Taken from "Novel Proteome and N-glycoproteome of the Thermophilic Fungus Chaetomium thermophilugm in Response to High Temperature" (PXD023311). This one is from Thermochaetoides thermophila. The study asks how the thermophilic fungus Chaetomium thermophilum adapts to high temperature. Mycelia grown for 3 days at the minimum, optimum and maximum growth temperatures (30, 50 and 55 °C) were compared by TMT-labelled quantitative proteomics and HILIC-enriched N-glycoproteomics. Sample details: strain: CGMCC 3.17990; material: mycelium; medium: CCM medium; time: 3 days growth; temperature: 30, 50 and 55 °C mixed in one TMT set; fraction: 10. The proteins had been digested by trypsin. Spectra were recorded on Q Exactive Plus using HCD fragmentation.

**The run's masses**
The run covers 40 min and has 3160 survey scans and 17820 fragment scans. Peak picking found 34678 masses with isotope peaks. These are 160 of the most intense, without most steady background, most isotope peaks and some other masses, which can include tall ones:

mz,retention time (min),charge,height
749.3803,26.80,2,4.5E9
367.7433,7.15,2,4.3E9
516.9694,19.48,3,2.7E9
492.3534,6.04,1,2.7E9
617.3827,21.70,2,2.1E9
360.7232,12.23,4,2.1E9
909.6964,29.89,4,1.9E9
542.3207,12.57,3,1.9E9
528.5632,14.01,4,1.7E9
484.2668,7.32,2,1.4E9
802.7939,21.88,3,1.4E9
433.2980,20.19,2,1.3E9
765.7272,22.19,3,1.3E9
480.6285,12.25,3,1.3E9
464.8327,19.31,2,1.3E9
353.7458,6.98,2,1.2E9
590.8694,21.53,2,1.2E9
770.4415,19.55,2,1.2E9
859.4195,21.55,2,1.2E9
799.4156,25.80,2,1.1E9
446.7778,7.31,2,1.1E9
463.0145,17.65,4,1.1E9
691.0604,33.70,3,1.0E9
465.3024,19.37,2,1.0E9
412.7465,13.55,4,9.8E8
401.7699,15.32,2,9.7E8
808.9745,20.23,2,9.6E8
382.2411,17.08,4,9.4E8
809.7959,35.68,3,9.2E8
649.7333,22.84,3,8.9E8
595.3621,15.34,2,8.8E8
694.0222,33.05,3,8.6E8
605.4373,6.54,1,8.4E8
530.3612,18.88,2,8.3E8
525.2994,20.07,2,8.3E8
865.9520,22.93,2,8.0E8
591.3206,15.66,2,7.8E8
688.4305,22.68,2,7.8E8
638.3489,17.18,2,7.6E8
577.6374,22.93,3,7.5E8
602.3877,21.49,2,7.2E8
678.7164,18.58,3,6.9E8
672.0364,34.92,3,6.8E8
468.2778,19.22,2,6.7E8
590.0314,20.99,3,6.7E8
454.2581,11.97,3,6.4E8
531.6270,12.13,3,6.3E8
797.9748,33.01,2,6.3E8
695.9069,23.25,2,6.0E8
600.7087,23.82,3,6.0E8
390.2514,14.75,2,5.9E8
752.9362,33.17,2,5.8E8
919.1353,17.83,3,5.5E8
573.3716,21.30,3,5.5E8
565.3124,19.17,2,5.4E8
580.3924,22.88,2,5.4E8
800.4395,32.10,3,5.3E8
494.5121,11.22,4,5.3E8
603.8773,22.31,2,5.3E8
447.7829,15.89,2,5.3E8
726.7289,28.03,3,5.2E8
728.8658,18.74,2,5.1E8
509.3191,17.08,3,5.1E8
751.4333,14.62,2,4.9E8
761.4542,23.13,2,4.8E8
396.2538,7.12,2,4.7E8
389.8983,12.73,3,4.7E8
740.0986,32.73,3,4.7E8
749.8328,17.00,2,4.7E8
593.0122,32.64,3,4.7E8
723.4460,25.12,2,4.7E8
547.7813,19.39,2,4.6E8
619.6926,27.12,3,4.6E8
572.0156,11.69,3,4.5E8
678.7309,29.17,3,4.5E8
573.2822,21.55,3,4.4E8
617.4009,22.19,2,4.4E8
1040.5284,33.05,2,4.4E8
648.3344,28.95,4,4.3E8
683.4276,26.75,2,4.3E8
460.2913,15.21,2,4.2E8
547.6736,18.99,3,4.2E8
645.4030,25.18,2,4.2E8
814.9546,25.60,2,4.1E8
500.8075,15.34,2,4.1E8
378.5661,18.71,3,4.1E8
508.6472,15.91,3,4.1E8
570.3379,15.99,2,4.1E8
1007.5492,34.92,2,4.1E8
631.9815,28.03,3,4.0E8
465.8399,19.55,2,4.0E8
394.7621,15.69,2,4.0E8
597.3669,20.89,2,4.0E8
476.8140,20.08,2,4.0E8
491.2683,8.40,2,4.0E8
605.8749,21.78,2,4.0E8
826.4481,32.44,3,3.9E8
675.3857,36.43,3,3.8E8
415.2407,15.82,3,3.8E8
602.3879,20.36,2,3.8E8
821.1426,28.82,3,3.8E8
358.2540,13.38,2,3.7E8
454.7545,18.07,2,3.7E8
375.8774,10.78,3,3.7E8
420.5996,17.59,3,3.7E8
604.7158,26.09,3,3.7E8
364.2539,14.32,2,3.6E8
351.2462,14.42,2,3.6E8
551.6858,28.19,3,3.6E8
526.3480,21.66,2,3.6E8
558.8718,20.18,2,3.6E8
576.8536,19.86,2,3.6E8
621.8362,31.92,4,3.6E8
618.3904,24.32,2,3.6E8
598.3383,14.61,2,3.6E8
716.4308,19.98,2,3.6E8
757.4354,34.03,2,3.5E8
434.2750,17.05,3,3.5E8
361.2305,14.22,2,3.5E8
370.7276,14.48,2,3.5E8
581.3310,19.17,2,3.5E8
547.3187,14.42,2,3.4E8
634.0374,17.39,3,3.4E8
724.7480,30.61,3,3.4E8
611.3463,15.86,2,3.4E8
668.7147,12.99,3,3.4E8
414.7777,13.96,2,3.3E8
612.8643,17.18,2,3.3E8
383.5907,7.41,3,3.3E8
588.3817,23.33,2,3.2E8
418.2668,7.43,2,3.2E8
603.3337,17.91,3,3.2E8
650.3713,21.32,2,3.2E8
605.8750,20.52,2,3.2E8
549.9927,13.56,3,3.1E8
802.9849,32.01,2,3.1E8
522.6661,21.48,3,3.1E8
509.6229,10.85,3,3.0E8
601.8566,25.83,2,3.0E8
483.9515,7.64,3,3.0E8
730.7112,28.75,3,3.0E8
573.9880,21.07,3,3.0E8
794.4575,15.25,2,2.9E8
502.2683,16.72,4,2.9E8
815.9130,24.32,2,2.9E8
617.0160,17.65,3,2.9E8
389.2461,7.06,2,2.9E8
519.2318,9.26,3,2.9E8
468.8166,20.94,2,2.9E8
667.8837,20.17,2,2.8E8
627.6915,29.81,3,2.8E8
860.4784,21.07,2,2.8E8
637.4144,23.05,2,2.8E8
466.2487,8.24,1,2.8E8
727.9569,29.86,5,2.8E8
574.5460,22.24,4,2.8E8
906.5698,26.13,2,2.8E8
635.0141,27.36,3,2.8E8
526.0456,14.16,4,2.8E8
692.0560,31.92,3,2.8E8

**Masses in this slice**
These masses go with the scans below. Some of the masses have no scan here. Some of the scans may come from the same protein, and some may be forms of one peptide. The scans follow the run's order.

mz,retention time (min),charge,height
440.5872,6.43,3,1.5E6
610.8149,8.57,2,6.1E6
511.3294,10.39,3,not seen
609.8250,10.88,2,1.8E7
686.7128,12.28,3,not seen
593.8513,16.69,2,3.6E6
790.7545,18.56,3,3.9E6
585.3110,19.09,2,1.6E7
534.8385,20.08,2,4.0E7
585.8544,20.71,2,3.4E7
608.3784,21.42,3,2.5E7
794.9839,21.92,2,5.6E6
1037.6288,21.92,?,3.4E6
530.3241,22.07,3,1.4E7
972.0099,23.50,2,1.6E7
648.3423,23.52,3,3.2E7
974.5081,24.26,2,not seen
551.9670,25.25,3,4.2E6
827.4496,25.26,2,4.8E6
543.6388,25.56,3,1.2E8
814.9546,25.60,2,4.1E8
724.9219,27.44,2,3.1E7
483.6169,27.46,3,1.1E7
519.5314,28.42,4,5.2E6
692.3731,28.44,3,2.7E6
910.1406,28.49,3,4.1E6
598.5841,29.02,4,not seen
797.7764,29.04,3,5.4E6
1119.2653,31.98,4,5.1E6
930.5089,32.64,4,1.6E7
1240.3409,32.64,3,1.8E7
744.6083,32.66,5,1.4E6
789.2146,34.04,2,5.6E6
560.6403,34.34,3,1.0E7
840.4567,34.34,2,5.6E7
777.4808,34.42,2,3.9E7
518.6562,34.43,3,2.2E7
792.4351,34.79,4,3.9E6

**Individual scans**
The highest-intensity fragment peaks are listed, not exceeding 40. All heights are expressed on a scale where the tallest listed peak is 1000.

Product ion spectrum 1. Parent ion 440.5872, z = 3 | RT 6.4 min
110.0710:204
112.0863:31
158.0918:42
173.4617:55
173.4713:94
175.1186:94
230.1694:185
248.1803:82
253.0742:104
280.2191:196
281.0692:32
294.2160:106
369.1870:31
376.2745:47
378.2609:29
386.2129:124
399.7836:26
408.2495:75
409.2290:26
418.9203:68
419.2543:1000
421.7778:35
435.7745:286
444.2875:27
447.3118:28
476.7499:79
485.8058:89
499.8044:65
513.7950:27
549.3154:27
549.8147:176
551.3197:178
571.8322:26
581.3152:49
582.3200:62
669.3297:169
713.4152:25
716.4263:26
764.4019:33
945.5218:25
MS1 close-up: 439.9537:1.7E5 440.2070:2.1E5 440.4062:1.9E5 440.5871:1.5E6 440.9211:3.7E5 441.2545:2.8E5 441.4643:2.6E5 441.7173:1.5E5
Ranking:
1. (+229.16)-K(+229.16)PADQM(+15.99)R: 98%
Source protein: Putative SCP160 protein (CTHT_0044100, G0S906, Chaetomium thermophilum)
Annotated peaks: 419.2543 [precursor-CH4SO^3+] | 435.7745 [b4^2+] | 230.1694 [tag ion] | 669.3297 [y6-CH4SO] | 386.2129 [y3-CH4SO] | 294.2160 [b1^2+] | 175.1186 [y1] | 499.8044 [b5^2+] | 158.0918 [y1-NH3] | 112.0863 [imm. R-NH3] | 378.2609 [b3^2+]

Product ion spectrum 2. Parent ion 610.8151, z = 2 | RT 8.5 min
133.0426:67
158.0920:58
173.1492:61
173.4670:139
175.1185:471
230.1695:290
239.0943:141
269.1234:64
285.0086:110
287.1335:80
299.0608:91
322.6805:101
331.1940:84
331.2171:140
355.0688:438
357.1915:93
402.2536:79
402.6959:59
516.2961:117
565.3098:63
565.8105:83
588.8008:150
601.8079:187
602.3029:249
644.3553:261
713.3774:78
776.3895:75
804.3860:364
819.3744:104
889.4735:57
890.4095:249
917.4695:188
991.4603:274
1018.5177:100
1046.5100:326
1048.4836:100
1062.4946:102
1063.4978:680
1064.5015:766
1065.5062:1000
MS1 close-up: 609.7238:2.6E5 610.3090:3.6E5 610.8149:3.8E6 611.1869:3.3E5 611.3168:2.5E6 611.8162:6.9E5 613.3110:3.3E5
Ranking:
1. (+229.16)-TANQC(+57.02)LER: 99%
Source protein: Putative pre-mRNA splicing protein (CTHT_0038140, G0S8A6, Chaetomium thermophilum)
Annotated peaks: 175.1185 [y1] | 804.3860 [b5] | 1046.5100 [b7] | 230.1695 [tag ion] | 644.3553 [b4] | 890.4095 [y7] | 602.3029 [precursor-NH3^2+] | 917.4695 [b6] | 601.8079 [precursor-H2O^2+] | 331.2171 [b1] | 516.2961 [b3] | 819.3744 [y6] | 1018.5177 [a7] | 287.1335 [y2-NH3] | 402.2536 [b2] | 776.3895 [a5] | 133.0426 [imm. C(cam)] | 158.0920 [y1-NH3] | 889.4735 [a6]

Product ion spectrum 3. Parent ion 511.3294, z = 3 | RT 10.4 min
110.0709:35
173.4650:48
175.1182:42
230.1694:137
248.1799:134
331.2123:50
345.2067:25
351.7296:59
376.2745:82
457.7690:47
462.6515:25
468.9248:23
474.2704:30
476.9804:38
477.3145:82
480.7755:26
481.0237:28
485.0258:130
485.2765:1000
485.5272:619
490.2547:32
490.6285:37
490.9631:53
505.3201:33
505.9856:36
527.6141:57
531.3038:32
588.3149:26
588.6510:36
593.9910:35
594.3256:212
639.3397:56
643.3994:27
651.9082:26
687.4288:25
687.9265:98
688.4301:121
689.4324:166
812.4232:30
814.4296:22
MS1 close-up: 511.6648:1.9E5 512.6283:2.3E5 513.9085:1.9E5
Ranking:
1. (+229.16)-AQVEAAK(+229.16)K(+229.16): 30%
2. other: 70%
Source protein: Putative SCP160 protein (CTHT_0044100, G0S906, Chaetomium thermophilum), if the peptide is right
Annotated peaks: 230.1694 [tag ion] | 376.2745 [y1] | 505.3201 [precursor-H2O^3+]

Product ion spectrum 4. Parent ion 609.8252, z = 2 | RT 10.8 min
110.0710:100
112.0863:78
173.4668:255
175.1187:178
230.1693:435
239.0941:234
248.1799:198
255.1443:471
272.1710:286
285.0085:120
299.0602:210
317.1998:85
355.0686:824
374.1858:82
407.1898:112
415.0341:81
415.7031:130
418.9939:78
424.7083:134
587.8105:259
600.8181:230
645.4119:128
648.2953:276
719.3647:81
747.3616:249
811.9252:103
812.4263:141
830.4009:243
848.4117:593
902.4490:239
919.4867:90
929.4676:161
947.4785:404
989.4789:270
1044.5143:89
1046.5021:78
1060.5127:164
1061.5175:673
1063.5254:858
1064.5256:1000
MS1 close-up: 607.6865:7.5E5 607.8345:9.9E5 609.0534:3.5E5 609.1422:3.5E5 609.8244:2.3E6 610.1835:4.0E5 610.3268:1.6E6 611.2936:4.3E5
Ranking:
1. (+229.16)-SGC(+57.02)NVTVPR: 99%
Source protein: Putative SCP160 protein (CTHT_0044100, G0S906, Chaetomium thermophilum)
Annotated peaks: 848.4117 [b6] | 255.1443 [y2-NH3] | 230.1693 [tag ion] | 947.4785 [b7] | 272.1710 [y2] | 648.2953 [b4] | 747.3616 [b5] | 830.4009 [b6-H2O] | 902.4490 [y8] | 600.8181 [precursor-H2O^2+] | 175.1187 [y1] | 929.4676 [b7-H2O] | 919.4867 [a7] | 317.1998 [b1] | 719.3647 [a5] | 112.0863 [imm. R-NH3]

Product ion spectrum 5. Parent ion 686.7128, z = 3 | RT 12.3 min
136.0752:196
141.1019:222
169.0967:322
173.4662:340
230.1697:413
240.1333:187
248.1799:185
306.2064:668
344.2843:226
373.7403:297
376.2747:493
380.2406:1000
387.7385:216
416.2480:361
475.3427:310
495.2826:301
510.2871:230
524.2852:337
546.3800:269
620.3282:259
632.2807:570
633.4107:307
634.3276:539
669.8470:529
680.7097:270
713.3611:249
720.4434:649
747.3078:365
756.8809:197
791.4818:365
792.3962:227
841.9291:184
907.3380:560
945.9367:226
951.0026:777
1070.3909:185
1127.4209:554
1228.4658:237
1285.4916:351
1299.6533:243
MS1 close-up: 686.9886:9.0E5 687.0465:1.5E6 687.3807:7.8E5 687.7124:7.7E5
Ranking: no peptide assigned

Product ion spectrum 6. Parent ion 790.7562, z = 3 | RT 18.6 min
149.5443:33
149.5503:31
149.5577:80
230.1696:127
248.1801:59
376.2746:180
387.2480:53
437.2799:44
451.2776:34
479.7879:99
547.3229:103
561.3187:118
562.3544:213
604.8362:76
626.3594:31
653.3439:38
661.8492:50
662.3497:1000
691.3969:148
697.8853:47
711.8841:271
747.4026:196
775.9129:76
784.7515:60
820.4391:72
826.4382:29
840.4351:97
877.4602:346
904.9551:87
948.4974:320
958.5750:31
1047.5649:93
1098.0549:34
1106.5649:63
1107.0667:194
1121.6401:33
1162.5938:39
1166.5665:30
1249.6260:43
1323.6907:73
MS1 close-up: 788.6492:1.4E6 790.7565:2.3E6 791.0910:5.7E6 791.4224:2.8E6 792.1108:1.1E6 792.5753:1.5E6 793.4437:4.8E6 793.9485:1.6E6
Ranking:
1. (+229.16)-K(+229.16)GEGAGYSDVAGEEWK(+229.16): 99%
Source protein: Uncharacterized protein (CTHT_0022180, G0S413, Chaetomium thermophilum)
Annotated peaks: 662.3497 [b9^2+] | 877.4602 [y5] | 948.4974 [y6] | 711.8841 [b10^2+] | 562.3544 [y2] | 747.4026 [b11^2+] | 376.2746 [y1] | 691.3969 [y3] | 230.1696 [tag ion] | 561.3187 [b7^2+] | 479.7879 [b6^2+] | 840.4351 [b13^2+] | 1047.5649 [y7] | 904.9551 [b14^2+] | 775.9129 [b12^2+] | 604.8362 [b8^2+] | 1323.6907 [b9] | 820.4391 [y4] | 784.7515 [precursor-H2O^3+] | 387.2480 [b3^2+] | 1249.6260 [y9] | 1162.5938 [y8] | 653.3439 [b9-H2O^2+] | 451.2776 [b5^2+] | 1121.6401 [b7] | 958.5750 [b6]

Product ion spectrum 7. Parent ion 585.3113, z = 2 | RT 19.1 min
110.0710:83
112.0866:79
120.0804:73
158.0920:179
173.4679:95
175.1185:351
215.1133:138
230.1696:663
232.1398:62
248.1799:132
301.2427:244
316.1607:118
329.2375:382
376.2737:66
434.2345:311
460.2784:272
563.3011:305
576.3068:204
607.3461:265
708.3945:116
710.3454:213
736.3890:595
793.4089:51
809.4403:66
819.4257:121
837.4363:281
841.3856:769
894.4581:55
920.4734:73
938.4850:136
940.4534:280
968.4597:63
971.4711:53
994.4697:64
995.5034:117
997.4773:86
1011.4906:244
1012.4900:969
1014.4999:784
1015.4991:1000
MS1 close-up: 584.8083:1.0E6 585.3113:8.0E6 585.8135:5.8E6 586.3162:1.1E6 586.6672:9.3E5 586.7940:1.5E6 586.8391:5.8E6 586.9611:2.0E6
Ranking:
1. (+229.16)-VMFETTGR: 99%
Source protein: AP-1 complex subunit mu-1-like protein (CTHT_0050630, G0SD31, Chaetomium thermophilum)
Annotated peaks: 841.3856 [y7] | 230.1696 [tag ion] | 736.3890 [b4] | 329.2375 [b1] | 175.1185 [y1] | 434.2345 [y4] | 837.4363 [b5] | 460.2784 [b2] | 607.3461 [b3] | 301.2427 [a1] | 710.3454 [y6] | 576.3068 [precursor-H2O^2+] | 158.0920 [y1-NH3] | 215.1133 [y2-NH3] | 938.4850 [b6] | 819.4257 [b5-H2O] | 316.1607 [y3-NH3] | 995.5034 [b7] | 708.3945 [a4] | 112.0866 [imm. R-NH3] | 920.4734 [b6-H2O] | 120.0804 [imm. F] | 809.4403 [a5] | 232.1398 [y2]

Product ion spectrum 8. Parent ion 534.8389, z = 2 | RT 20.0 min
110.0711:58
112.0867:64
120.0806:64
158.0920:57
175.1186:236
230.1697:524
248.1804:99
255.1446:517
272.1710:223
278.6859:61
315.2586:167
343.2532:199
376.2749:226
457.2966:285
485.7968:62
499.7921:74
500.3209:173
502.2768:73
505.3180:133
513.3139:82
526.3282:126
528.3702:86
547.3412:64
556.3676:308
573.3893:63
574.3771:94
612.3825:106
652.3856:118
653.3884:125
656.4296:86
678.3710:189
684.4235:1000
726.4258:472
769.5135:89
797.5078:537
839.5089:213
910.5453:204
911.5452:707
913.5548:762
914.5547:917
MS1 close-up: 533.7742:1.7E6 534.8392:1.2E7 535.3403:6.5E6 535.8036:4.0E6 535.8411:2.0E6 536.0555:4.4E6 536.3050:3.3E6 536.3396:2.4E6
Ranking:
1. (+229.16)-INVQIPR: 99%
Source protein: Putative SCP160 protein (CTHT_0044100, G0S906, Chaetomium thermophilum)
Annotated peaks: 684.4235 [b4] | 797.5078 [b5] | 230.1697 [tag ion] | 255.1446 [y2-NH3] | 726.4258 [y6] | 556.3676 [b3] | 457.2966 [b2] | 175.1186 [y1] | 272.1710 [y2] | 343.2532 [b1] | 315.2586 [a1] | 526.3282 [precursor-NH3^2+] | 612.3825 [y5] | 769.5135 [a5] | 528.3702 [a3] | 656.4296 [a4] | 513.3139 [y4] | 112.0867 [imm. R-NH3] | 158.0920 [y1-NH3]

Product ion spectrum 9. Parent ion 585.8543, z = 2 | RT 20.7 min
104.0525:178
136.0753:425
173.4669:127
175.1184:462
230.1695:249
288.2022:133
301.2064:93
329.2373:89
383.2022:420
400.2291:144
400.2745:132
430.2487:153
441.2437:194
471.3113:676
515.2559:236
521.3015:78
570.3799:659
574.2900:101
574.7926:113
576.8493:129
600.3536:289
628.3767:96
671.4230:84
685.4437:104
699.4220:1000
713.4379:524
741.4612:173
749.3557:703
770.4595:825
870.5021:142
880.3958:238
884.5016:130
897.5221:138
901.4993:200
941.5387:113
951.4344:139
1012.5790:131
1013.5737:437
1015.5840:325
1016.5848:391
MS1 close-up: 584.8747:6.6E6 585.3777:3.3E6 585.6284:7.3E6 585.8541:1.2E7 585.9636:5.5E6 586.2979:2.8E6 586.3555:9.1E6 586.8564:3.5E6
Ranking:
1. (+229.16)-AELGLPSVR: 99%
Source protein: AP-1 complex subunit mu-1-like protein (CTHT_0050630, G0SD31, Chaetomium thermophilum)
Annotated peaks: 713.4379 [b5] | 175.1184 [y1] | 600.3536 [b4] | 230.1695 [tag ion] | 441.2437 [y4-NH3] | 741.4612 [y7] | 430.2487 [b2] | 870.5021 [y8] | 897.5221 [b7] | 576.8493 [precursor-H2O^2+] | 685.4437 [a5] | 628.3767 [y6] | 301.2064 [b1]

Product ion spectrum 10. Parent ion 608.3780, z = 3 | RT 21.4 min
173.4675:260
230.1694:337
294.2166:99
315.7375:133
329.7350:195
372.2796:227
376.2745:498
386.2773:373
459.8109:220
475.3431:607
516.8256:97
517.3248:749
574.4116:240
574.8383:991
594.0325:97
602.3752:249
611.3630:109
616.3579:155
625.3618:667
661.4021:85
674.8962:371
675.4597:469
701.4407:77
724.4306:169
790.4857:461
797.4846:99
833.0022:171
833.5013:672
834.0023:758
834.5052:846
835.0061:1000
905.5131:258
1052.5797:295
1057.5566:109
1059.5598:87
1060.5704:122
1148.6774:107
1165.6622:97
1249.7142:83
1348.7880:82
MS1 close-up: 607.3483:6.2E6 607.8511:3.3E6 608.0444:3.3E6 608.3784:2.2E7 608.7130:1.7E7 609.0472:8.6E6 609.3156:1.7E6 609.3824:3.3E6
Ranking:
1. (+229.16)-K(+229.16)AIFDDTVVK(+229.16): 99%
Source protein: Putative SCP160 protein (CTHT_0044100, G0S906, Chaetomium thermophilum)
Annotated peaks: 574.8383 [b6^2+] | 517.3248 [b5^2+] | 625.3618 [b7^2+] | 475.3431 [y2] | 376.2745 [y1] | 675.4597 [y4] | 790.4857 [y5] | 386.2773 [b3^2+] | 674.8962 [b8^2+] | 230.1694 [tag ion] | 1052.5797 [y7] | 905.5131 [y6] | 602.3752 [precursor-H2O^3+] | 574.4116 [y3] | 459.8109 [b4^2+] | 329.7350 [b2^2+] | 724.4306 [b9^2+] | 616.3579 [b7-H2O^2+] | 1148.6774 [b6] | 294.2166 [b1^2+] | 1165.6622 [y8] | 1249.7142 [b7] | 1348.7880 [b8]

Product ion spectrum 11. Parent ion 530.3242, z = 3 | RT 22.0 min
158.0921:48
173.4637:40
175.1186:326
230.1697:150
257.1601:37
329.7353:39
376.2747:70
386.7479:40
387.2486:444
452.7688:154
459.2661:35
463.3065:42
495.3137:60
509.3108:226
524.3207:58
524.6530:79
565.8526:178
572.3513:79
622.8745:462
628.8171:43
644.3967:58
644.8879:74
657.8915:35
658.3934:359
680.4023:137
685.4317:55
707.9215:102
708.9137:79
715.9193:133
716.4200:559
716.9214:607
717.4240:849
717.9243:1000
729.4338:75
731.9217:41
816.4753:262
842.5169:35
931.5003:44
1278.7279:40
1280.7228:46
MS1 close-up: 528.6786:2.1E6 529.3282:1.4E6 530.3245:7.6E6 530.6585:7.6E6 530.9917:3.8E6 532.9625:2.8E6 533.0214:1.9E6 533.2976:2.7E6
Ranking:
1. (+229.16)-AK(+229.16)DMILNAVR: 99%
Source protein: Putative SCP160 protein (CTHT_0044100, G0S906, Chaetomium thermophilum)
Annotated peaks: 622.8745 [b7^2+] | 387.2486 [b3^2+] | 658.3934 [b8^2+] | 175.1186 [y1] | 816.4753 [y7] | 509.3108 [b5^2+] | 565.8526 [b6^2+] | 452.7688 [b4^2+] | 230.1697 [tag ion] | 707.9215 [b9^2+] | 572.3513 [y5] | 524.6530 [precursor-NH3^3+] | 644.8879 [y9^2+] | 524.3207 [precursor-H2O^3+] | 685.4317 [y6] | 158.0921 [y1-NH3] | 931.5003 [y8] | 329.7353 [b2^2+] | 257.1601 [y2-NH3] | 459.2661 [y4]

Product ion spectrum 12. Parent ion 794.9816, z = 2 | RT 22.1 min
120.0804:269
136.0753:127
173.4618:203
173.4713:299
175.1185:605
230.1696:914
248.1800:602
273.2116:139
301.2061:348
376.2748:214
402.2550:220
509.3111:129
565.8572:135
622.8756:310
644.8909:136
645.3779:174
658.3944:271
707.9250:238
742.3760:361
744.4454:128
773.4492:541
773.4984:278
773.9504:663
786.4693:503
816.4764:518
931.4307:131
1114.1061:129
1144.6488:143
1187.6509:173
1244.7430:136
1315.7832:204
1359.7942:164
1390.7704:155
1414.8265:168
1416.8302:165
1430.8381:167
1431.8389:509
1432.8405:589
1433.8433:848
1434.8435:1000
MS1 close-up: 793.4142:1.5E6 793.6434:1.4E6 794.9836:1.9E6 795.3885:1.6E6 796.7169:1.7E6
Same neutral mass as scan 11, in a different charge state and at about the same time. Recurring here: that scan's b5^2+, b6^2+, b7^2+, b8^2+, b9^2+, y1, y7 and y9^2+.
Ranking:
1. (+229.16)-AK(+229.16)DMILNAVR: 99%
Source protein: Putative SCP160 protein (CTHT_0044100, G0S906, Chaetomium thermophilum)
Annotated peaks: 230.1696 [tag ion] | 175.1185 [y1] | 816.4764 [y7] | 786.4693 [precursor-NH3^2+] | 301.2061 [b1] | 622.8756 [b7^2+] | 773.4984 [b3] | 658.3944 [b8^2+] | 707.9250 [b9^2+] | 1315.7832 [b8] | 1414.8265 [b9] | 273.2116 [a1] | 644.8909 [y9^2+] | 1244.7430 [b7] | 565.8572 [b6^2+] | 509.3111 [b5^2+]

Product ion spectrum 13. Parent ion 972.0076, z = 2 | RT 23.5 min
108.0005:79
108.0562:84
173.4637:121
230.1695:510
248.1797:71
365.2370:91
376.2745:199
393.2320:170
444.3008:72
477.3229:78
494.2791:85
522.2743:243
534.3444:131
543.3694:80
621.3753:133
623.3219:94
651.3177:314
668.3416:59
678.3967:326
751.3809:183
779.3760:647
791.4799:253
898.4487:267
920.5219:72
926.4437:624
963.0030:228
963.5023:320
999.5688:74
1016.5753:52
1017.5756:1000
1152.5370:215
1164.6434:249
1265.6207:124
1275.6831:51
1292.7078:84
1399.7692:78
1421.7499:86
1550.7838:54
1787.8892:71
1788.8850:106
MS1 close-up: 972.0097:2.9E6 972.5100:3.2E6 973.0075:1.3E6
Ranking:
1. (+229.16)-YEEQFPELGSGTK(+229.16): 99%
Source protein: Putative SCP160 protein (CTHT_0044100, G0S906, Chaetomium thermophilum)
Annotated peaks: 1017.5756 [y8] | 779.3760 [b4] | 926.4437 [b5] | 230.1695 [tag ion] | 678.3967 [y5] | 963.5023 [precursor-NH3^2+] | 651.3177 [b3] | 898.4487 [a5] | 791.4799 [y6] | 1164.6434 [y9] | 522.2743 [b2] | 963.0030 [precursor-H2O^2+] | 1152.5370 [b7] | 376.2745 [y1] | 751.3809 [a4] | 393.2320 [b1] | 621.3753 [y4] | 534.3444 [y3] | 1265.6207 [b8] | 623.3219 [a3] | 365.2370 [a1] | 1421.7499 [y11] | 494.2791 [a2] | 1292.7078 [y10] | 477.3229 [y2] | 999.5688 [y8-H2O] | 920.5219 [y7] | 1550.7838 [y12] | 1275.6831 [y10-NH3]

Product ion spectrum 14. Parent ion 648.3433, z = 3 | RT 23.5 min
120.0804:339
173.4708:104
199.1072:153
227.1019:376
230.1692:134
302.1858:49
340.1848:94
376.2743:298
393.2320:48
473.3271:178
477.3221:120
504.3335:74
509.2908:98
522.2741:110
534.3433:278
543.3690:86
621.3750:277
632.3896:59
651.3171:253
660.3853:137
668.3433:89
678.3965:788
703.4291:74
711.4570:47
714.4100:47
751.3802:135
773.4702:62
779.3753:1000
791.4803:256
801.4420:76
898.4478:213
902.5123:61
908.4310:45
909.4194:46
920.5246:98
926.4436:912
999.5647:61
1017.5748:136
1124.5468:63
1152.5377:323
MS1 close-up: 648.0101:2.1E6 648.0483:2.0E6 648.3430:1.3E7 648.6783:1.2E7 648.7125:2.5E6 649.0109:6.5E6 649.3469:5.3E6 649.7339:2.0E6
Same neutral mass as scan 13, in a different charge state and at about the same time. The peaks in common include scan 13's y1, y2, y3, y4, y5, y6, y7 and y8.
Ranking:
1. (+229.16)-YEEQFPELGSGTK(+229.16): 99%
Source protein: Putative SCP160 protein (CTHT_0044100, G0S906, Chaetomium thermophilum)
Annotated peaks: 779.3753 [b4] | 926.4436 [b5] | 678.3965 [y5] | 227.1019 [int PE] | 120.0804 [imm. F] | 1152.5377 [b7] | 376.2743 [y1] | 534.3433 [y3] | 621.3750 [y4] | 791.4803 [y6] | 651.3171 [b3] | 898.4478 [a5] | 199.1072 [int PE-CO] | 660.3853 [y5-H2O] | 1017.5748 [y8] | 751.3802 [a4] | 230.1692 [tag ion] | 477.3221 [y2] | 522.2741 [b2] | 509.2908 [y8^2+] | 920.5246 [y7] | 340.1848 [int PEL] | 1124.5468 [a7] | 773.4702 [y6-H2O] | 902.5123 [y7-H2O] | 999.5647 [y8-H2O] | 302.1858 [y4-H2O^2+] | 393.2320 [b1] | 909.4194 [b5-NH3] | 908.4310 [b5-H2O]

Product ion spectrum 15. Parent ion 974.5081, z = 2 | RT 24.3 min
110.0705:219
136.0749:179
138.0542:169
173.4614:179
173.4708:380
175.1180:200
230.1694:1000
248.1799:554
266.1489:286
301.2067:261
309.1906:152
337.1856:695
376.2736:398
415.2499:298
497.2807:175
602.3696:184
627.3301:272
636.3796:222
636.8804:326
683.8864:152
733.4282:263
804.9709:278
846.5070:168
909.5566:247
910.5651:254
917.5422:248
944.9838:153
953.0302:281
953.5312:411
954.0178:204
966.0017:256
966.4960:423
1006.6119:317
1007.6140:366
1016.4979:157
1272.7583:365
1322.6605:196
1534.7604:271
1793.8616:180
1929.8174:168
Ranking: unassigned

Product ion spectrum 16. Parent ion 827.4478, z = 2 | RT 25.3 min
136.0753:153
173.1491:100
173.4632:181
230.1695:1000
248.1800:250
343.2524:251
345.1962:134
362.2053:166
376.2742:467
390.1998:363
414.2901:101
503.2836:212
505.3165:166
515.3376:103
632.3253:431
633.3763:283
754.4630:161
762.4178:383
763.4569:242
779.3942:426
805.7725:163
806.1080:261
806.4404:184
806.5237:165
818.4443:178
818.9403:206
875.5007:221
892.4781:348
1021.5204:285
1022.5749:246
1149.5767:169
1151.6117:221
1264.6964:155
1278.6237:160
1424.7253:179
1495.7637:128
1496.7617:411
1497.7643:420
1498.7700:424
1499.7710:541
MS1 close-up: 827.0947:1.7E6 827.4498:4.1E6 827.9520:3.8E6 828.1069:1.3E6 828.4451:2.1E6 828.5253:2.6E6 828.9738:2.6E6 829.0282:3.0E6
Ranking:
1. (+229.16)-C(+57.02)LEFIEQEK(+229.16): 99%
Source protein: Putative SCP160 protein (CTHT_0044100, G0S906, Chaetomium thermophilum)
Annotated peaks: 230.1695 [tag ion] | 376.2742 [y1] | 632.3253 [b3] | 779.3942 [b4] | 762.4178 [y4] | 390.1998 [b1] | 892.4781 [b5] | 1021.5204 [b6] | 633.3763 [y3] | 1022.5749 [y6] | 1151.6117 [y7] | 875.5007 [y5] | 503.2836 [b2] | 818.9403 [precursor-NH3^2+] | 818.4443 [precursor-H2O^2+] | 1149.5767 [b7] | 362.2053 [a1] | 505.3165 [y2] | 1278.6237 [b8] | 1264.6964 [y8]

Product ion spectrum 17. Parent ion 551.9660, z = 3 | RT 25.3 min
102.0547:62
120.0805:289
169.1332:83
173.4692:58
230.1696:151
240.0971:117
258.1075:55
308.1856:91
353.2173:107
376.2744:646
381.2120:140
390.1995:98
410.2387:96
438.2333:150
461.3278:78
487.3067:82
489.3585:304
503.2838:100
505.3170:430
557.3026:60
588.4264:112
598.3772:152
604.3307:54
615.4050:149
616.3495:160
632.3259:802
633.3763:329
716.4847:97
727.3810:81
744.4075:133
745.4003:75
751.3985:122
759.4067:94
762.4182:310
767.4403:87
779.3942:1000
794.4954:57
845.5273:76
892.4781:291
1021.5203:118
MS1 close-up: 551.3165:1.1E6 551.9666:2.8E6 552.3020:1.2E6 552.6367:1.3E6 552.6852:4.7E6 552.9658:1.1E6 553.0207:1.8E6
The same neutral mass as scan 16, at another charge and at about the same time. Shared peaks include scan 16's b3, b4, b5, b6, y1, y2, y3 and y4.
Ranking:
1. (+229.16)-C(+57.02)LEFIEQEK(+229.16): 99%
Source protein: Putative SCP160 protein (CTHT_0044100, G0S906, Chaetomium thermophilum)
Annotated peaks: 779.3942 [b4] | 632.3259 [b3] | 376.2744 [y1] | 505.3170 [y2] | 633.3763 [y3] | 762.4182 [y4] | 892.4781 [b5] | 120.0805 [imm. F] | 616.3495 [y3-NH3] | 230.1696 [tag ion] | 744.4075 [y4-H2O] | 751.3985 [a4] | 1021.5203 [b6] | 240.0971 [int EQ-H2O] | 503.2838 [b2] | 390.1995 [b1] | 308.1856 [y3-H2O^2+] | 487.3067 [y2-H2O] | 102.0547 [imm. E] | 258.1075 [int EQ] | 604.3307 [a3]

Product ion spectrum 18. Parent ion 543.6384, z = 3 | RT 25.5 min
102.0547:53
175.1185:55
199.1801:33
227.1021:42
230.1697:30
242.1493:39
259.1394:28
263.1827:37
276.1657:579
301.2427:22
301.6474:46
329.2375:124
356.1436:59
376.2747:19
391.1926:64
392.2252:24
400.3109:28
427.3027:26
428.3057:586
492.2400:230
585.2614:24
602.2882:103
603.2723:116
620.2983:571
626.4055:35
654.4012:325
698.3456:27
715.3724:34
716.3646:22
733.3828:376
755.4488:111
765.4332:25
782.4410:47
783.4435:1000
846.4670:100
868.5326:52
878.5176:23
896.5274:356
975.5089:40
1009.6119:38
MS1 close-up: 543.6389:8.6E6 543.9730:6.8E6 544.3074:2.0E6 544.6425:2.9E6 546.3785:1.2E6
Ranking:
1. (+229.16)-VVPEELLQTDTR: 99%
Source protein: Plasma membrane ATPase (CTHT_0008510, G0S027, Chaetomium thermophilum)
Annotated peaks: 783.4435 [b5] | 428.3057 [b2] | 276.1657 [y2] | 620.2983 [y5] | 733.3828 [y6] | 896.5274 [b6] | 654.4012 [b4] | 492.2400 [y4] | 329.2375 [b1] | 603.2723 [y5-NH3] | 755.4488 [a5] | 602.2882 [y5-H2O] | 846.4670 [y7] | 391.1926 [y3] | 356.1436 [int PEE] | 175.1185 [y1] | 102.0547 [imm. E] | 868.5326 [a6] | 301.6474 [y5-H2O^2+] | 227.1021 [int PE] | 975.5089 [y8] | 242.1493 [int LQ] | 1009.6119 [b7] | 626.4055 [a4] | 715.3724 [y6-H2O] | 230.1697 [tag ion] | 400.3109 [a2] | 259.1394 [y2-NH3] | 765.4332 [b5-H2O] | 878.5176 [b6-H2O] | 301.2427 [a1]

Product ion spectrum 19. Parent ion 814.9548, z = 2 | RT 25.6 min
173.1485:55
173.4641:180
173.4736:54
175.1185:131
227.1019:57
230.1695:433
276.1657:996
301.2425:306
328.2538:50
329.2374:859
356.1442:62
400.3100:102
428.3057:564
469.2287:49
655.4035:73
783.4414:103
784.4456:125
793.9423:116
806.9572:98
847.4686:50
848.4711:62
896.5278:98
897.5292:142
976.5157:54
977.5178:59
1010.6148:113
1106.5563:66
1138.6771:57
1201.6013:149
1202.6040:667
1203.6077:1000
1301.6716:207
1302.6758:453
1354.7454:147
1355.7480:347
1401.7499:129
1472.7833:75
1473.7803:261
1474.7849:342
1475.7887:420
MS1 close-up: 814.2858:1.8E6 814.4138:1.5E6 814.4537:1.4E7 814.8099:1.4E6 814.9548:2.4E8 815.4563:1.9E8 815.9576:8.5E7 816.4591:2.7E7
Same neutral mass as scan 18, at another charge and at about the same time. The peaks in common include scan 18's b1, b2, b5, b6, y1 and y2.
Ranking:
1. (+229.16)-VVPEELLQTDTR: 99%
Source protein: Plasma membrane ATPase (CTHT_0008510, G0S027, Chaetomium thermophilum)
Annotated peaks: 276.1657 [y2] | 329.2374 [b1] | 428.3057 [b2] | 230.1695 [tag ion] | 301.2425 [a1] | 1201.6013 [y10] | 175.1185 [y1] | 783.4414 [b5] | 400.3100 [a2] | 896.5278 [b6] | 356.1442 [int PEE] | 469.2287 [int PEEL]

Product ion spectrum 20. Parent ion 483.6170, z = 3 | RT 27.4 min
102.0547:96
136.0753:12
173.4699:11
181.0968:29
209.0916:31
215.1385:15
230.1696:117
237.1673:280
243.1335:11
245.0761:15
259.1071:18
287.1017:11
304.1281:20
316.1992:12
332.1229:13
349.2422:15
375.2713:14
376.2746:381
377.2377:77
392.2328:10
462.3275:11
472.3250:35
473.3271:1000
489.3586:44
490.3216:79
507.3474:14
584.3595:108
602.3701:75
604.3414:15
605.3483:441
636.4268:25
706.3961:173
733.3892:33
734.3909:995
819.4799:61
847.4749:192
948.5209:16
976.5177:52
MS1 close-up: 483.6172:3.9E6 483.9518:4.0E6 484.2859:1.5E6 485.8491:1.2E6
Ranking:
1. (+229.16)-FLDEIEPK(+229.16): 99%
Source protein: Glutaminase-like protein (CTHT_0062180, G0SE26, Chaetomium thermophilum)
Annotated peaks: 473.3271 [y2] | 734.3909 [b4] | 605.3483 [b3] | 376.2746 [y1] | 237.1673 [y2^2+] | 847.4749 [b5] | 706.3961 [a4] | 230.1696 [tag ion] | 584.3595 [y3-H2O] | 102.0547 [imm. E] | 490.3216 [b2] | 377.2377 [b1] | 602.3701 [y3] | 819.4799 [a5] | 976.5177 [b6] | 948.5209 [a6] | 349.2422 [a1] | 215.1385 [int EI-CO] | 245.0761 [int DE] | 243.1335 [int EI] | 462.3275 [a2]

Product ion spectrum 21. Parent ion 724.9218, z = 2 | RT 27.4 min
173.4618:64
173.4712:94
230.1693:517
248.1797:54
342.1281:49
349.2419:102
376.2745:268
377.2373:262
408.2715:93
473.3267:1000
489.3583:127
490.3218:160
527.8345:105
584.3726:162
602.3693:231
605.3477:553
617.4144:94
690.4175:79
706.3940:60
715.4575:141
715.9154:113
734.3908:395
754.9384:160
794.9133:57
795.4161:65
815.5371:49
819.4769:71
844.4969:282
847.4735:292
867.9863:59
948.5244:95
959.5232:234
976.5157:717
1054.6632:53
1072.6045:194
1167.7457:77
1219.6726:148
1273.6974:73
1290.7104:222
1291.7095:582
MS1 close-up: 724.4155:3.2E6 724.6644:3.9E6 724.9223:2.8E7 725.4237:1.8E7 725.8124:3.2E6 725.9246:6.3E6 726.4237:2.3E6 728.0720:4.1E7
Same neutral mass as scan 20, at another charge and at about the same time. The peaks in common include that scan's b2, b3, b4, b5, b6, y1, y2 and y3.
Ranking:
1. (+229.16)-FLDEIEPK(+229.16): 99%
Source protein: Glutaminase-like protein (CTHT_0062180, G0SE26, Chaetomium thermophilum)
Annotated peaks: 473.3267 [y2] | 976.5157 [b6] | 605.3477 [b3] | 230.1693 [tag ion] | 734.3908 [b4] | 847.4735 [b5] | 844.4969 [y5] | 376.2745 [y1] | 377.2373 [b1] | 959.5232 [y6] | 602.3693 [y3] | 1072.6045 [y7] | 490.3218 [b2] | 715.4575 [y4] | 715.9154 [precursor-H2O^2+] | 349.2419 [a1] | 948.5244 [a6] | 819.4769 [a5] | 706.3940 [a4]

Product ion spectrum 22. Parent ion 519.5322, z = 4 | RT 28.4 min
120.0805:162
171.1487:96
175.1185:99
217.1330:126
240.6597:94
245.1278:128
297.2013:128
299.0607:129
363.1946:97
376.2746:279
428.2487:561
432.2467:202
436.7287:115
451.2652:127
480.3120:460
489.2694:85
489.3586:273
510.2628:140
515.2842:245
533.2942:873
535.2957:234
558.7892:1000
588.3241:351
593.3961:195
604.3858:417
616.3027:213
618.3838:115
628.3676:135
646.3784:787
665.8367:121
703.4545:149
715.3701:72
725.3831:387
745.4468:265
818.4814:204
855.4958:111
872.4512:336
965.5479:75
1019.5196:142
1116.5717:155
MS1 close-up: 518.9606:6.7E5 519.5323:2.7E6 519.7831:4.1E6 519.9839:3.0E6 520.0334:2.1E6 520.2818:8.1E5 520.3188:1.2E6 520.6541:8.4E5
Ranking:
1. (+229.16)-MATIVVDPFFHHYIR: 99%
Source protein: Putative SCP160 protein (CTHT_0044100, G0S906, Chaetomium thermophilum)
Annotated peaks: 558.7892 [y8^2+] | 533.2942 [b3] | 646.3784 [b4] | 725.3831 [y5] | 588.3241 [y4] | 872.4512 [y6] | 745.4468 [b5] | 616.3027 [y9^2+] | 432.2467 [b2] | 120.0805 [imm. F] | 1116.5717 [y8] | 1019.5196 [y7] | 510.2628 [y7^2+] | 628.3676 [b4-H2O] | 245.1278 [int PF] | 451.2652 [y3] | 217.1330 [int PF-CO] | 665.8367 [y10^2+] | 436.7287 [y6^2+] | 618.3838 [a4] | 175.1185 [y1] | 363.1946 [y5^2+] | 715.3701 [y11^2+]
Further peaks fit a co-eluting peptide: (+229.16)-IHLFDVDIK(+229.16)/3 at m/z 519.98, with 376.2746 [y1] | 480.3120 [b2] | 489.3586 [y2] | 593.3961 [b3] | 604.3858 [y3] | 703.4545 [y4] | 818.4814 [y5] | 855.4958 [b5] | 965.5479 [y6]

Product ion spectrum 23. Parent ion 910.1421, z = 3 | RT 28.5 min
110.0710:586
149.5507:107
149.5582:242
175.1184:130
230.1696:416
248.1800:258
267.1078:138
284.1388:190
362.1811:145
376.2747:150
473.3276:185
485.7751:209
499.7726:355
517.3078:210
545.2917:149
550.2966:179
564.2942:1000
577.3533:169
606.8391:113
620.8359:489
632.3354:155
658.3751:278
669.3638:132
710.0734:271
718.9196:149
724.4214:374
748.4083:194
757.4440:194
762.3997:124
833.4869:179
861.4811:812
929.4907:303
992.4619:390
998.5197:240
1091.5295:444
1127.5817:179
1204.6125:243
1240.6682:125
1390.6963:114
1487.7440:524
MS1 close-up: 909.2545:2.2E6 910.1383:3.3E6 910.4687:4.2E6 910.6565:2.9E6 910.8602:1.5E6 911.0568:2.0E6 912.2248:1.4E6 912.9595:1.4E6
Ranking:
1. (+229.16)-TVFFHHELPWIVSASDDQTIR isolated at M+1: 99%
Source protein: Coatomer subunit alpha (CTHT_0049000, G0SB59, Chaetomium thermophilum)
Annotated peaks: 564.2942 [b7^2+] | 861.4811 [b5] | 110.0710 [imm. H] | 1487.7440 [y13] | 620.8359 [b8^2+] | 1091.5295 [y10] | 230.1696 [tag ion] | 992.4619 [y9] | 724.4214 [b4] | 499.7726 [b6^2+] | 1204.6125 [y11] | 517.3078 [y4] | 284.1388 [int PW] | 833.4869 [a5] | 1127.5817 [b7] | 577.3533 [b3] | 632.3354 [y5] | 267.1078 [int HE] | 669.3638 [b9^2+] | 175.1184 [y1] | 1240.6682 [b8] | 762.3997 [b10^2+] | 1390.6963 [y12]

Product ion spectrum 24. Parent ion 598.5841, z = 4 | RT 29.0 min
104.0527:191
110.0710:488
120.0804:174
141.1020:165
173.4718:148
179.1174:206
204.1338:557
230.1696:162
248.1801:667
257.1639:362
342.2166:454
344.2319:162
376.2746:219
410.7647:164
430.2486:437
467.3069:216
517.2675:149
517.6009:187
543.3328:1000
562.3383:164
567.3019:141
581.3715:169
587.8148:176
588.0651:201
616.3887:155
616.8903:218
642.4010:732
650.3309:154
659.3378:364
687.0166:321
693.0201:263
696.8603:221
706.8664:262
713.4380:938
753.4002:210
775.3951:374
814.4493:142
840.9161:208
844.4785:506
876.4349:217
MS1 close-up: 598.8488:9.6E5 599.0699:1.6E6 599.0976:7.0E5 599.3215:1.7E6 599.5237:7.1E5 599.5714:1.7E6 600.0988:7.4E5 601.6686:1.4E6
Ranking:
1. (+229.16)-GILHAVLINAVGSENEVAEAR: 60%
2. other: 40%
Source protein: Coatomer subunit alpha (CTHT_0049000, G0SB59, Chaetomium thermophilum), if the peptide is right
Annotated peaks: 110.0710 [imm. H] | 616.8903 [b10^2+ iso1] | 467.3069 [b7^2+] | 410.7647 [b6^2+] | 230.1696 [tag ion] | 616.3887 [b10^2+]

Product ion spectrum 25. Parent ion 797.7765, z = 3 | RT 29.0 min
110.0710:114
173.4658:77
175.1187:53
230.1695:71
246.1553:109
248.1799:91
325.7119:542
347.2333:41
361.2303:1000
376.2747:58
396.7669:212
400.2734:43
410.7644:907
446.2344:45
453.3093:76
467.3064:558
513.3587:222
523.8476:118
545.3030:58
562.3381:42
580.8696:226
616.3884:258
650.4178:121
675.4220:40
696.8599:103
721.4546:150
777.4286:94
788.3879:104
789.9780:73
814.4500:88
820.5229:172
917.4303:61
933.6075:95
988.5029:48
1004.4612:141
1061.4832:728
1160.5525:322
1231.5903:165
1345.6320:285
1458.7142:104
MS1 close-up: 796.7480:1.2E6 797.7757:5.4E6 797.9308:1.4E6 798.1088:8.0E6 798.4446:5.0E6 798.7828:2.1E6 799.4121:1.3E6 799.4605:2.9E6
Ranking:
1. (+229.16)-GILHAVLINAVGSENEVAEAR: 99%
Source protein: Coatomer subunit alpha (CTHT_0049000, G0SB59, Chaetomium thermophilum)
Annotated peaks: 361.2303 [b5^2+] | 410.7644 [b6^2+] | 1061.4832 [y10] | 467.3064 [b7^2+] | 325.7119 [b4^2+] | 1160.5525 [y11] | 1345.6320 [y13] | 616.3884 [b10^2+] | 580.8696 [b9^2+] | 513.3587 [b3] | 820.5229 [b6] | 1231.5903 [y12] | 721.4546 [b5] | 1004.4612 [y9] | 650.4178 [b4] | 523.8476 [b8^2+] | 110.0710 [imm. H] | 246.1553 [y2] | 788.3879 [y7] | 1458.7142 [y14] | 933.6075 [b7] | 230.1695 [tag ion] | 917.4303 [y8] | 545.3030 [y5] | 175.1187 [y1] | 446.2344 [y4] | 400.2734 [b2]

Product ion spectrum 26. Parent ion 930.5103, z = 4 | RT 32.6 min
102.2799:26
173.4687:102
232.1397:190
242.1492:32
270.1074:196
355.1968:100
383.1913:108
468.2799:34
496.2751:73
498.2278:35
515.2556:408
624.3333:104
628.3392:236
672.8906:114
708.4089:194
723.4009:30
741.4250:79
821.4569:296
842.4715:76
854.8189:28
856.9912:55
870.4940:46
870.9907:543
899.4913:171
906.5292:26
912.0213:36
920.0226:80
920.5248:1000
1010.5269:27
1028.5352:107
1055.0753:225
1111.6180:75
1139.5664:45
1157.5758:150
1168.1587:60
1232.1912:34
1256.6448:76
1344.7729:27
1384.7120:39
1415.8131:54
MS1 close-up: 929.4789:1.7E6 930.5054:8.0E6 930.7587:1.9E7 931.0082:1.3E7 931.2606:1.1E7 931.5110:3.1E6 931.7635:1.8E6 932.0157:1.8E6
Ranking:
1. (+229.16)-DGTLK(+229.16)EIEAPEVVPGDILQVEEGTIIPADGR: 99%
Source protein: Plasma membrane ATPase (CTHT_0008510, G0S027, Chaetomium thermophilum)
Annotated peaks: 920.5248 [b13^2+] | 870.9907 [b12^2+] | 515.2556 [y5] | 821.4569 [b11^2+] | 628.3392 [y6] | 1055.0753 [b16^2+] | 270.1074 [int PGD] | 708.4089 [b9^2+] | 232.1397 [y2] | 899.4913 [y9] | 1157.5758 [y11] | 672.8906 [b8^2+] | 383.1913 [int PGDI] | 1028.5352 [y10] | 624.3333 [int PGDILQ] | 741.4250 [y7] | 1256.6448 [y12] | 842.4715 [y8] | 1111.6180 [b17^2+] | 496.2751 [int PGDIL] | 1168.1587 [b18^2+] | 1415.8131 [b9] | 1139.5664 [y11-H2O] | 1384.7120 [y13] | 498.2278 [y5-NH3] | 1232.1912 [b19^2+] | 242.1492 [int LQ] | 1010.5269 [y10-H2O] | 1344.7729 [b8]

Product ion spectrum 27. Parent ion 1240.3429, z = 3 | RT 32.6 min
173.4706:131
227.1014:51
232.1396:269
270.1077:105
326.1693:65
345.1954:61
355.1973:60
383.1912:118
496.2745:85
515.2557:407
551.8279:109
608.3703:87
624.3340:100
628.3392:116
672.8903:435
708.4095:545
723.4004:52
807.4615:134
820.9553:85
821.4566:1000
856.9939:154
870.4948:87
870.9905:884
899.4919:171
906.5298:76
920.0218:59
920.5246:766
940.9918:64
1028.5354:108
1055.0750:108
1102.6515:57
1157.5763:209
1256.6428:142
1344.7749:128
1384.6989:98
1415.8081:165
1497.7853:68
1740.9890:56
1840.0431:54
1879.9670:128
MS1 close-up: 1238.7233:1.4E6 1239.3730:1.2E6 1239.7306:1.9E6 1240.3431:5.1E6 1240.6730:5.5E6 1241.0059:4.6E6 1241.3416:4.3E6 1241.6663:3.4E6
The same neutral mass as scan 26, in a different charge state and at about the same time. Shared peaks include that scan's y2, y5, y6, y9, y10, y11, y12 and y13.
Ranking:
1. (+229.16)-DGTLK(+229.16)EIEAPEVVPGDILQVEEGTIIPADGR: 99%
Source protein: Plasma membrane ATPase (CTHT_0008510, G0S027, Chaetomium thermophilum)
Annotated peaks: 821.4566 [b11^2+] | 870.9905 [b12^2+] | 920.5246 [b13^2+] | 708.4095 [b9^2+] | 672.8903 [b8^2+] | 515.2557 [y5] | 232.1396 [y2] | 1157.5763 [y11] | 899.4919 [y9] | 1415.8081 [b9] | 1256.6428 [y12] | 1879.9670 [y18] | 1344.7749 [b8] | 383.1912 [int PGDI] | 628.3392 [y6] | 551.8279 [b6^2+] | 1028.5354 [y10] | 1055.0750 [b16^2+] | 270.1077 [int PGD] | 624.3340 [int PGDILQ] | 1384.6989 [y13] | 608.3703 [b7^2+] | 496.2745 [int PGDIL] | 1497.7853 [y14] | 326.1693 [int PEV] | 345.1954 [b1] | 1102.6515 [b6] | 1740.9890 [b12] | 1840.0431 [b13] | 227.1014 [int PE]

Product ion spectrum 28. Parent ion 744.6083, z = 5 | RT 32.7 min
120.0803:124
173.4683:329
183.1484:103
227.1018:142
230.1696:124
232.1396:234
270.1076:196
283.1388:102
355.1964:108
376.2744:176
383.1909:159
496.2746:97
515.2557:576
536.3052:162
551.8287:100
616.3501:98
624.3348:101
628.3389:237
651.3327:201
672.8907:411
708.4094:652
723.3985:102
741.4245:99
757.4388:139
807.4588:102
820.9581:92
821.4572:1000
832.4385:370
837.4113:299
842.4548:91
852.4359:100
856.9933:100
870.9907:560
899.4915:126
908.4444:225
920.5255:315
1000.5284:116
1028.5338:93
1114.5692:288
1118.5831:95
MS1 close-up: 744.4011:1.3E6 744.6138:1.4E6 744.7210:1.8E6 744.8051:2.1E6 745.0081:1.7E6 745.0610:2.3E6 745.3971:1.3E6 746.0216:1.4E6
The same neutral mass as scan 27, in a different charge state and at about the same time. Recurring here: scan 27's b11^2+, b12^2+, b13^2+, y2, y5, y6, y9 and y10.
Ranking:
1. (+229.16)-DGTLK(+229.16)EIEAPEVVPGDILQVEEGTIIPADGR: 90%
Source protein: Plasma membrane ATPase (CTHT_0008510, G0S027, Chaetomium thermophilum)
Annotated peaks: 821.4572 [b11^2+] | 708.4094 [b9^2+] | 515.2557 [y5] | 870.9907 [b12^2+] | 672.8907 [b8^2+] | 920.5255 [b13^2+] | 628.3389 [y6] | 232.1396 [y2] | 270.1076 [int PGD] | 383.1909 [int PGDI] | 227.1018 [int PE] | 899.4915 [y9] | 230.1696 [tag ion] | 624.3348 [int PGDILQ] | 551.8287 [b6^2+] | 741.4245 [y7] | 616.3501 [b4] | 496.2746 [int PGDIL] | 1028.5338 [y10]

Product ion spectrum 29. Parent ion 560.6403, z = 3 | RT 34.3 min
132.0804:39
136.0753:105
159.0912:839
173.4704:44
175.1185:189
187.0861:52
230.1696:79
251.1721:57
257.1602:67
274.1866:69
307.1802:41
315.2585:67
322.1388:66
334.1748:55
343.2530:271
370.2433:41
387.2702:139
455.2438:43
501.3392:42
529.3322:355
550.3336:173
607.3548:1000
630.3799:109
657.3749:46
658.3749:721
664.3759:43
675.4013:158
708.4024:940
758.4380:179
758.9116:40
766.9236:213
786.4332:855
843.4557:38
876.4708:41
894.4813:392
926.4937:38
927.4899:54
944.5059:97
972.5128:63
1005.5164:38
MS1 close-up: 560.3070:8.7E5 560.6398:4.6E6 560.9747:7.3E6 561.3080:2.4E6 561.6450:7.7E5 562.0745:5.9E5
Ranking:
1. (+229.16)-LWEQWTGYLVR: 99%
Source protein: Glutaminase-like protein (CTHT_0062180, G0SE26, Chaetomium thermophilum)
Annotated peaks: 607.3548 [y5] | 708.4024 [y6] | 786.4332 [b4] | 159.0912 [imm. W] | 658.3749 [b3] | 894.4813 [y7] | 529.3322 [b2] | 343.2530 [b1] | 175.1185 [y1] | 758.4380 [a4] | 550.3336 [y4] | 387.2702 [y3] | 630.3799 [a3] | 136.0753 [imm. Y] | 230.1696 [tag ion] | 274.1866 [y2] | 315.2585 [a1] | 257.1602 [y2-NH3] | 322.1388 [int TGY] | 972.5128 [b5] | 334.1748 [int GYL] | 501.3392 [a2] | 876.4708 [y7-H2O] | 370.2433 [y3-NH3] | 1005.5164 [y8-NH3]

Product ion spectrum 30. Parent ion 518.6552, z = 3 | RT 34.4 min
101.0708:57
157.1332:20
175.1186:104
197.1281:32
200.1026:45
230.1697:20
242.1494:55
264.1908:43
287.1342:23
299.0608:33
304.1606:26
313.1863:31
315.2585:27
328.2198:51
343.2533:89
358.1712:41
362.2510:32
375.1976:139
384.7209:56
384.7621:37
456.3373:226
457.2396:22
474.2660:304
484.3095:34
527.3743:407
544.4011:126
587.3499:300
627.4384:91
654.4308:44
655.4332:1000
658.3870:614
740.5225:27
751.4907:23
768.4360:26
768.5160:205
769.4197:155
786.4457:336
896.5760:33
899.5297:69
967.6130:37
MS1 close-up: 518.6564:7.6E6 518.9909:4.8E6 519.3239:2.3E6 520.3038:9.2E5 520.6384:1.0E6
Ranking:
1. (+229.16)-IIAQIQAIVAER: 99%
Source protein: Putative SCP160 protein (CTHT_0044100, G0S906, Chaetomium thermophilum)
Annotated peaks: 655.4332 [b4] | 658.3870 [y6] | 527.3743 [b3] | 786.4457 [y7] | 474.2660 [y4] | 587.3499 [y5] | 456.3373 [b2] | 768.5160 [b5] | 769.4197 [y7-NH3] | 375.1976 [y3] | 175.1186 [y1] | 627.4384 [a4] | 343.2533 [b1] | 899.5297 [y8] | 101.0708 [imm. Q] | 384.7209 [y7-H2O^2+] | 242.1494 [int QI] | 200.1026 [int AQ] | 358.1712 [y3-NH3] | 967.6130 [b7] | 896.5760 [b6] | 313.1863 [int IAQ] | 315.2585 [a1] | 740.5225 [a5] | 768.4360 [y7-H2O] | 304.1606 [y2] | 287.1342 [y2-NH3] | 751.4907 [b5-NH3] | 457.2396 [y4-NH3] | 230.1697 [tag ion]

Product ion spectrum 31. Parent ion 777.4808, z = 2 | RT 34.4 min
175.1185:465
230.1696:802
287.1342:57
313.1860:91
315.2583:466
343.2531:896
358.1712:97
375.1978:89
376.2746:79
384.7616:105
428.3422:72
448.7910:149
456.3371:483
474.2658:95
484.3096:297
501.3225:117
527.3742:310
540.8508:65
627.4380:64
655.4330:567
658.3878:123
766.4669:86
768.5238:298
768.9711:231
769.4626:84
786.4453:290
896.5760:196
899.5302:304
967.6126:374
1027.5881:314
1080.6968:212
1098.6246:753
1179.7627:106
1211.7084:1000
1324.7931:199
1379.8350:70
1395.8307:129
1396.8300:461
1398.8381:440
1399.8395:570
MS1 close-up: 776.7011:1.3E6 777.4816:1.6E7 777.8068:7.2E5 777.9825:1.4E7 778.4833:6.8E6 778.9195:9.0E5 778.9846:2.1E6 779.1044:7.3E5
Same neutral mass as scan 30, at another charge and at about the same time. Shared peaks include scan 30's b6, b7, y1, y3, y4, y6, y7 and y8.
Ranking:
1. (+229.16)-IIAQIQAIVAER: 99%
Source protein: Putative SCP160 protein (CTHT_0044100, G0S906, Chaetomium thermophilum)
Annotated peaks: 1211.7084 [y11] | 343.2531 [b1] | 230.1696 [tag ion] | 1098.6246 [y10] | 655.4330 [b4] | 456.3371 [b2] | 315.2583 [a1] | 175.1185 [y1] | 967.6126 [b7] | 1027.5881 [y9] | 527.3742 [b3] | 899.5302 [y8] | 768.5238 [b5] | 786.4453 [y7] | 768.9711 [precursor-NH3^2+] | 1080.6968 [b8] | 896.5760 [b6] | 658.3878 [y6] | 1179.7627 [b9] | 358.1712 [y3-NH3] | 474.2658 [y4] | 313.1860 [int IAQ] | 375.1978 [y3] | 428.3422 [a2] | 1379.8350 [b11] | 627.4380 [a4] | 287.1342 [y2-NH3]

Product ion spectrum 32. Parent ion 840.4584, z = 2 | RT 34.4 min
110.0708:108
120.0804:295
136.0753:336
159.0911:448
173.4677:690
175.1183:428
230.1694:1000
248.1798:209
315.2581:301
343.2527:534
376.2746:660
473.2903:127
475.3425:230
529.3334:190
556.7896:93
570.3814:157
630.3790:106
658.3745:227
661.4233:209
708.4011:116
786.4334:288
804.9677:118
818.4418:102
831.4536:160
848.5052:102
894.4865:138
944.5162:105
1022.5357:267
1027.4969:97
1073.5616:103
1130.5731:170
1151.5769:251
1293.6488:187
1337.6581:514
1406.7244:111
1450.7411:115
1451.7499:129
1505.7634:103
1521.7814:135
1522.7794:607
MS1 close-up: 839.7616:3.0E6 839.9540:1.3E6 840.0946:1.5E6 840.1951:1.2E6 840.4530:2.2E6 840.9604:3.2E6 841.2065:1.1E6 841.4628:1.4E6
Same neutral mass as scan 29, at another charge and at about the same time. Recurring here: scan 29's b1, b2, b3, b4, y1, y6 and y7.
Ranking:
1. (+229.16)-LWEQWTGYLVR: 99%
Source protein: Glutaminase-like protein (CTHT_0062180, G0SE26, Chaetomium thermophilum)
Annotated peaks: 230.1694 [tag ion] | 343.2527 [b1] | 1337.6581 [y10] | 159.0911 [imm. W] | 175.1183 [y1] | 136.0753 [imm. Y] | 315.2581 [a1] | 786.4334 [b4] | 1022.5357 [y8] | 1151.5769 [y9] | 658.3745 [b3] | 529.3334 [b2] | 1293.6488 [b8] | 1130.5731 [b7] | 831.4536 [precursor-H2O^2+] | 894.4865 [y7] | 708.4011 [y6] | 1406.7244 [b9] | 630.3790 [a3] | 1073.5616 [b6]

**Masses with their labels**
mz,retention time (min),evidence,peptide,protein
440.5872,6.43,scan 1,(+229.16)-K(+229.16)PADQM(+15.99)R,Putative SCP160 protein (G0S906)
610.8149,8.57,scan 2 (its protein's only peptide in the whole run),(+229.16)-TANQC(+57.02)LER,Putative pre-mRNA splicing protein (G0S8A6) (rests on one peptide)
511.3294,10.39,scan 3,(+229.16)-AQVEAAK(+229.16)K(+229.16) (only a guess),"Putative SCP160 protein (G0S906), if the peptide is right"
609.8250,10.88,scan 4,(+229.16)-SGC(+57.02)NVTVPR,Putative SCP160 protein (G0S906)
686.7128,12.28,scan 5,unknown,-
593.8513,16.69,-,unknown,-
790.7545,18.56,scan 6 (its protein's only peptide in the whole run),(+229.16)-K(+229.16)GEGAGYSDVAGEEWK(+229.16),Uncharacterized protein (G0S413) (rests on one peptide)
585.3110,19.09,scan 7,(+229.16)-VMFETTGR,AP-1 complex subunit mu-1-like protein (G0SD31)
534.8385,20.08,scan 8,(+229.16)-INVQIPR,Putative SCP160 protein (G0S906)
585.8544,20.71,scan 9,(+229.16)-AELGLPSVR,AP-1 complex subunit mu-1-like protein (G0SD31)
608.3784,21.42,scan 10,(+229.16)-K(+229.16)AIFDDTVVK(+229.16),Putative SCP160 protein (G0S906)
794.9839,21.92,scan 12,(+229.16)-AK(+229.16)DMILNAVR,Putative SCP160 protein (G0S906)
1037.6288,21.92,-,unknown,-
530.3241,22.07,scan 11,(+229.16)-AK(+229.16)DMILNAVR,Putative SCP160 protein (G0S906)
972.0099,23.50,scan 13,(+229.16)-YEEQFPELGSGTK(+229.16),Putative SCP160 protein (G0S906)
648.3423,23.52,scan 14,(+229.16)-YEEQFPELGSGTK(+229.16),Putative SCP160 protein (G0S906)
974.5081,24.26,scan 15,unknown,-
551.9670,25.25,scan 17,(+229.16)-C(+57.02)LEFIEQEK(+229.16),Putative SCP160 protein (G0S906)
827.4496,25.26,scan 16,(+229.16)-C(+57.02)LEFIEQEK(+229.16),Putative SCP160 protein (G0S906)
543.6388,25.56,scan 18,(+229.16)-VVPEELLQTDTR,Plasma membrane ATPase (G0S027)
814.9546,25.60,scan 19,(+229.16)-VVPEELLQTDTR,Plasma membrane ATPase (G0S027)
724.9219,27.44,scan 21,(+229.16)-FLDEIEPK(+229.16),Glutaminase-like protein (G0SE26)
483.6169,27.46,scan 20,(+229.16)-FLDEIEPK(+229.16),Glutaminase-like protein (G0SE26)
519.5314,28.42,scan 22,(+229.16)-MATIVVDPFFHHYIR,Putative SCP160 protein (G0S906)
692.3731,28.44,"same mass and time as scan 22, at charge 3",(+229.16)-MATIVVDPFFHHYIR,Putative SCP160 protein (G0S906)
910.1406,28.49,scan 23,(+229.16)-TVFFHHELPWIVSASDDQTIR isolated at M+1,Coatomer subunit alpha (G0SB59)
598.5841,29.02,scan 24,(+229.16)-GILHAVLINAVGSENEVAEAR (uncertain),"Coatomer subunit alpha (G0SB59), if the peptide is right"
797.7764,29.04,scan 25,(+229.16)-GILHAVLINAVGSENEVAEAR,Coatomer subunit alpha (G0SB59)
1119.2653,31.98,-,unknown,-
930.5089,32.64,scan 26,(+229.16)-DGTLK(+229.16)EIEAPEVVPGDILQVEEGTIIPADGR,Plasma membrane ATPase (G0S027)
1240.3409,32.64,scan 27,(+229.16)-DGTLK(+229.16)EIEAPEVVPGDILQVEEGTIIPADGR,Plasma membrane ATPase (G0S027)
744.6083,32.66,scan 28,(+229.16)-DGTLK(+229.16)EIEAPEVVPGDILQVEEGTIIPADGR,Plasma membrane ATPase (G0S027)
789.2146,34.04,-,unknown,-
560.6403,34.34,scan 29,(+229.16)-LWEQWTGYLVR,Glutaminase-like protein (G0SE26)
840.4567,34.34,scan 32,(+229.16)-LWEQWTGYLVR,Glutaminase-like protein (G0SE26)
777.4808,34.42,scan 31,(+229.16)-IIAQIQAIVAER,Putative SCP160 protein (G0S906)
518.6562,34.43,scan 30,(+229.16)-IIAQIQAIVAER,Putative SCP160 protein (G0S906)
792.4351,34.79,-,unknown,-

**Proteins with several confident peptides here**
- Scans 1, 4, 8, 10, 11, 12, 13, 14, 16, 17, 22, 30 and 31: 9 peptides of Putative SCP160 protein (CTHT_0044100, G0S906, Chaetomium thermophilum). These scans cover residues 71-83, 212-218, 537-551, 653-659, 685-693, 927-936, 1000-1011, 1233-1241 and 1261-1270 of its 1279 residues. Scan 3 may belong here too.
- Scans 7 and 9: 2 peptides of AP-1 complex subunit mu-1-like protein (CTHT_0050630, G0SD31, Chaetomium thermophilum). These scans cover residues 217-224 and 358-366 of its 434 residues.
- Scans 18, 19, 26, 27 and 28: 2 peptides of Plasma membrane ATPase (CTHT_0008510, G0S027, Chaetomium thermophilum). These scans cover residues 71-82 and 182-212 of its 917 residues.
- Scans 20, 21, 29 and 32: 2 peptides of Glutaminase-like protein (CTHT_0062180, G0SE26, Chaetomium thermophilum). These scans cover residues 534-544 and 787-794 of its 823 residues.
- Scans 23 and 25: 2 peptides of Coatomer subunit alpha (CTHT_0049000, G0SB59, Chaetomium thermophilum). These scans cover residues 104-124 and 1018-1038 of its 1212 residues. Scan 24 may belong here too.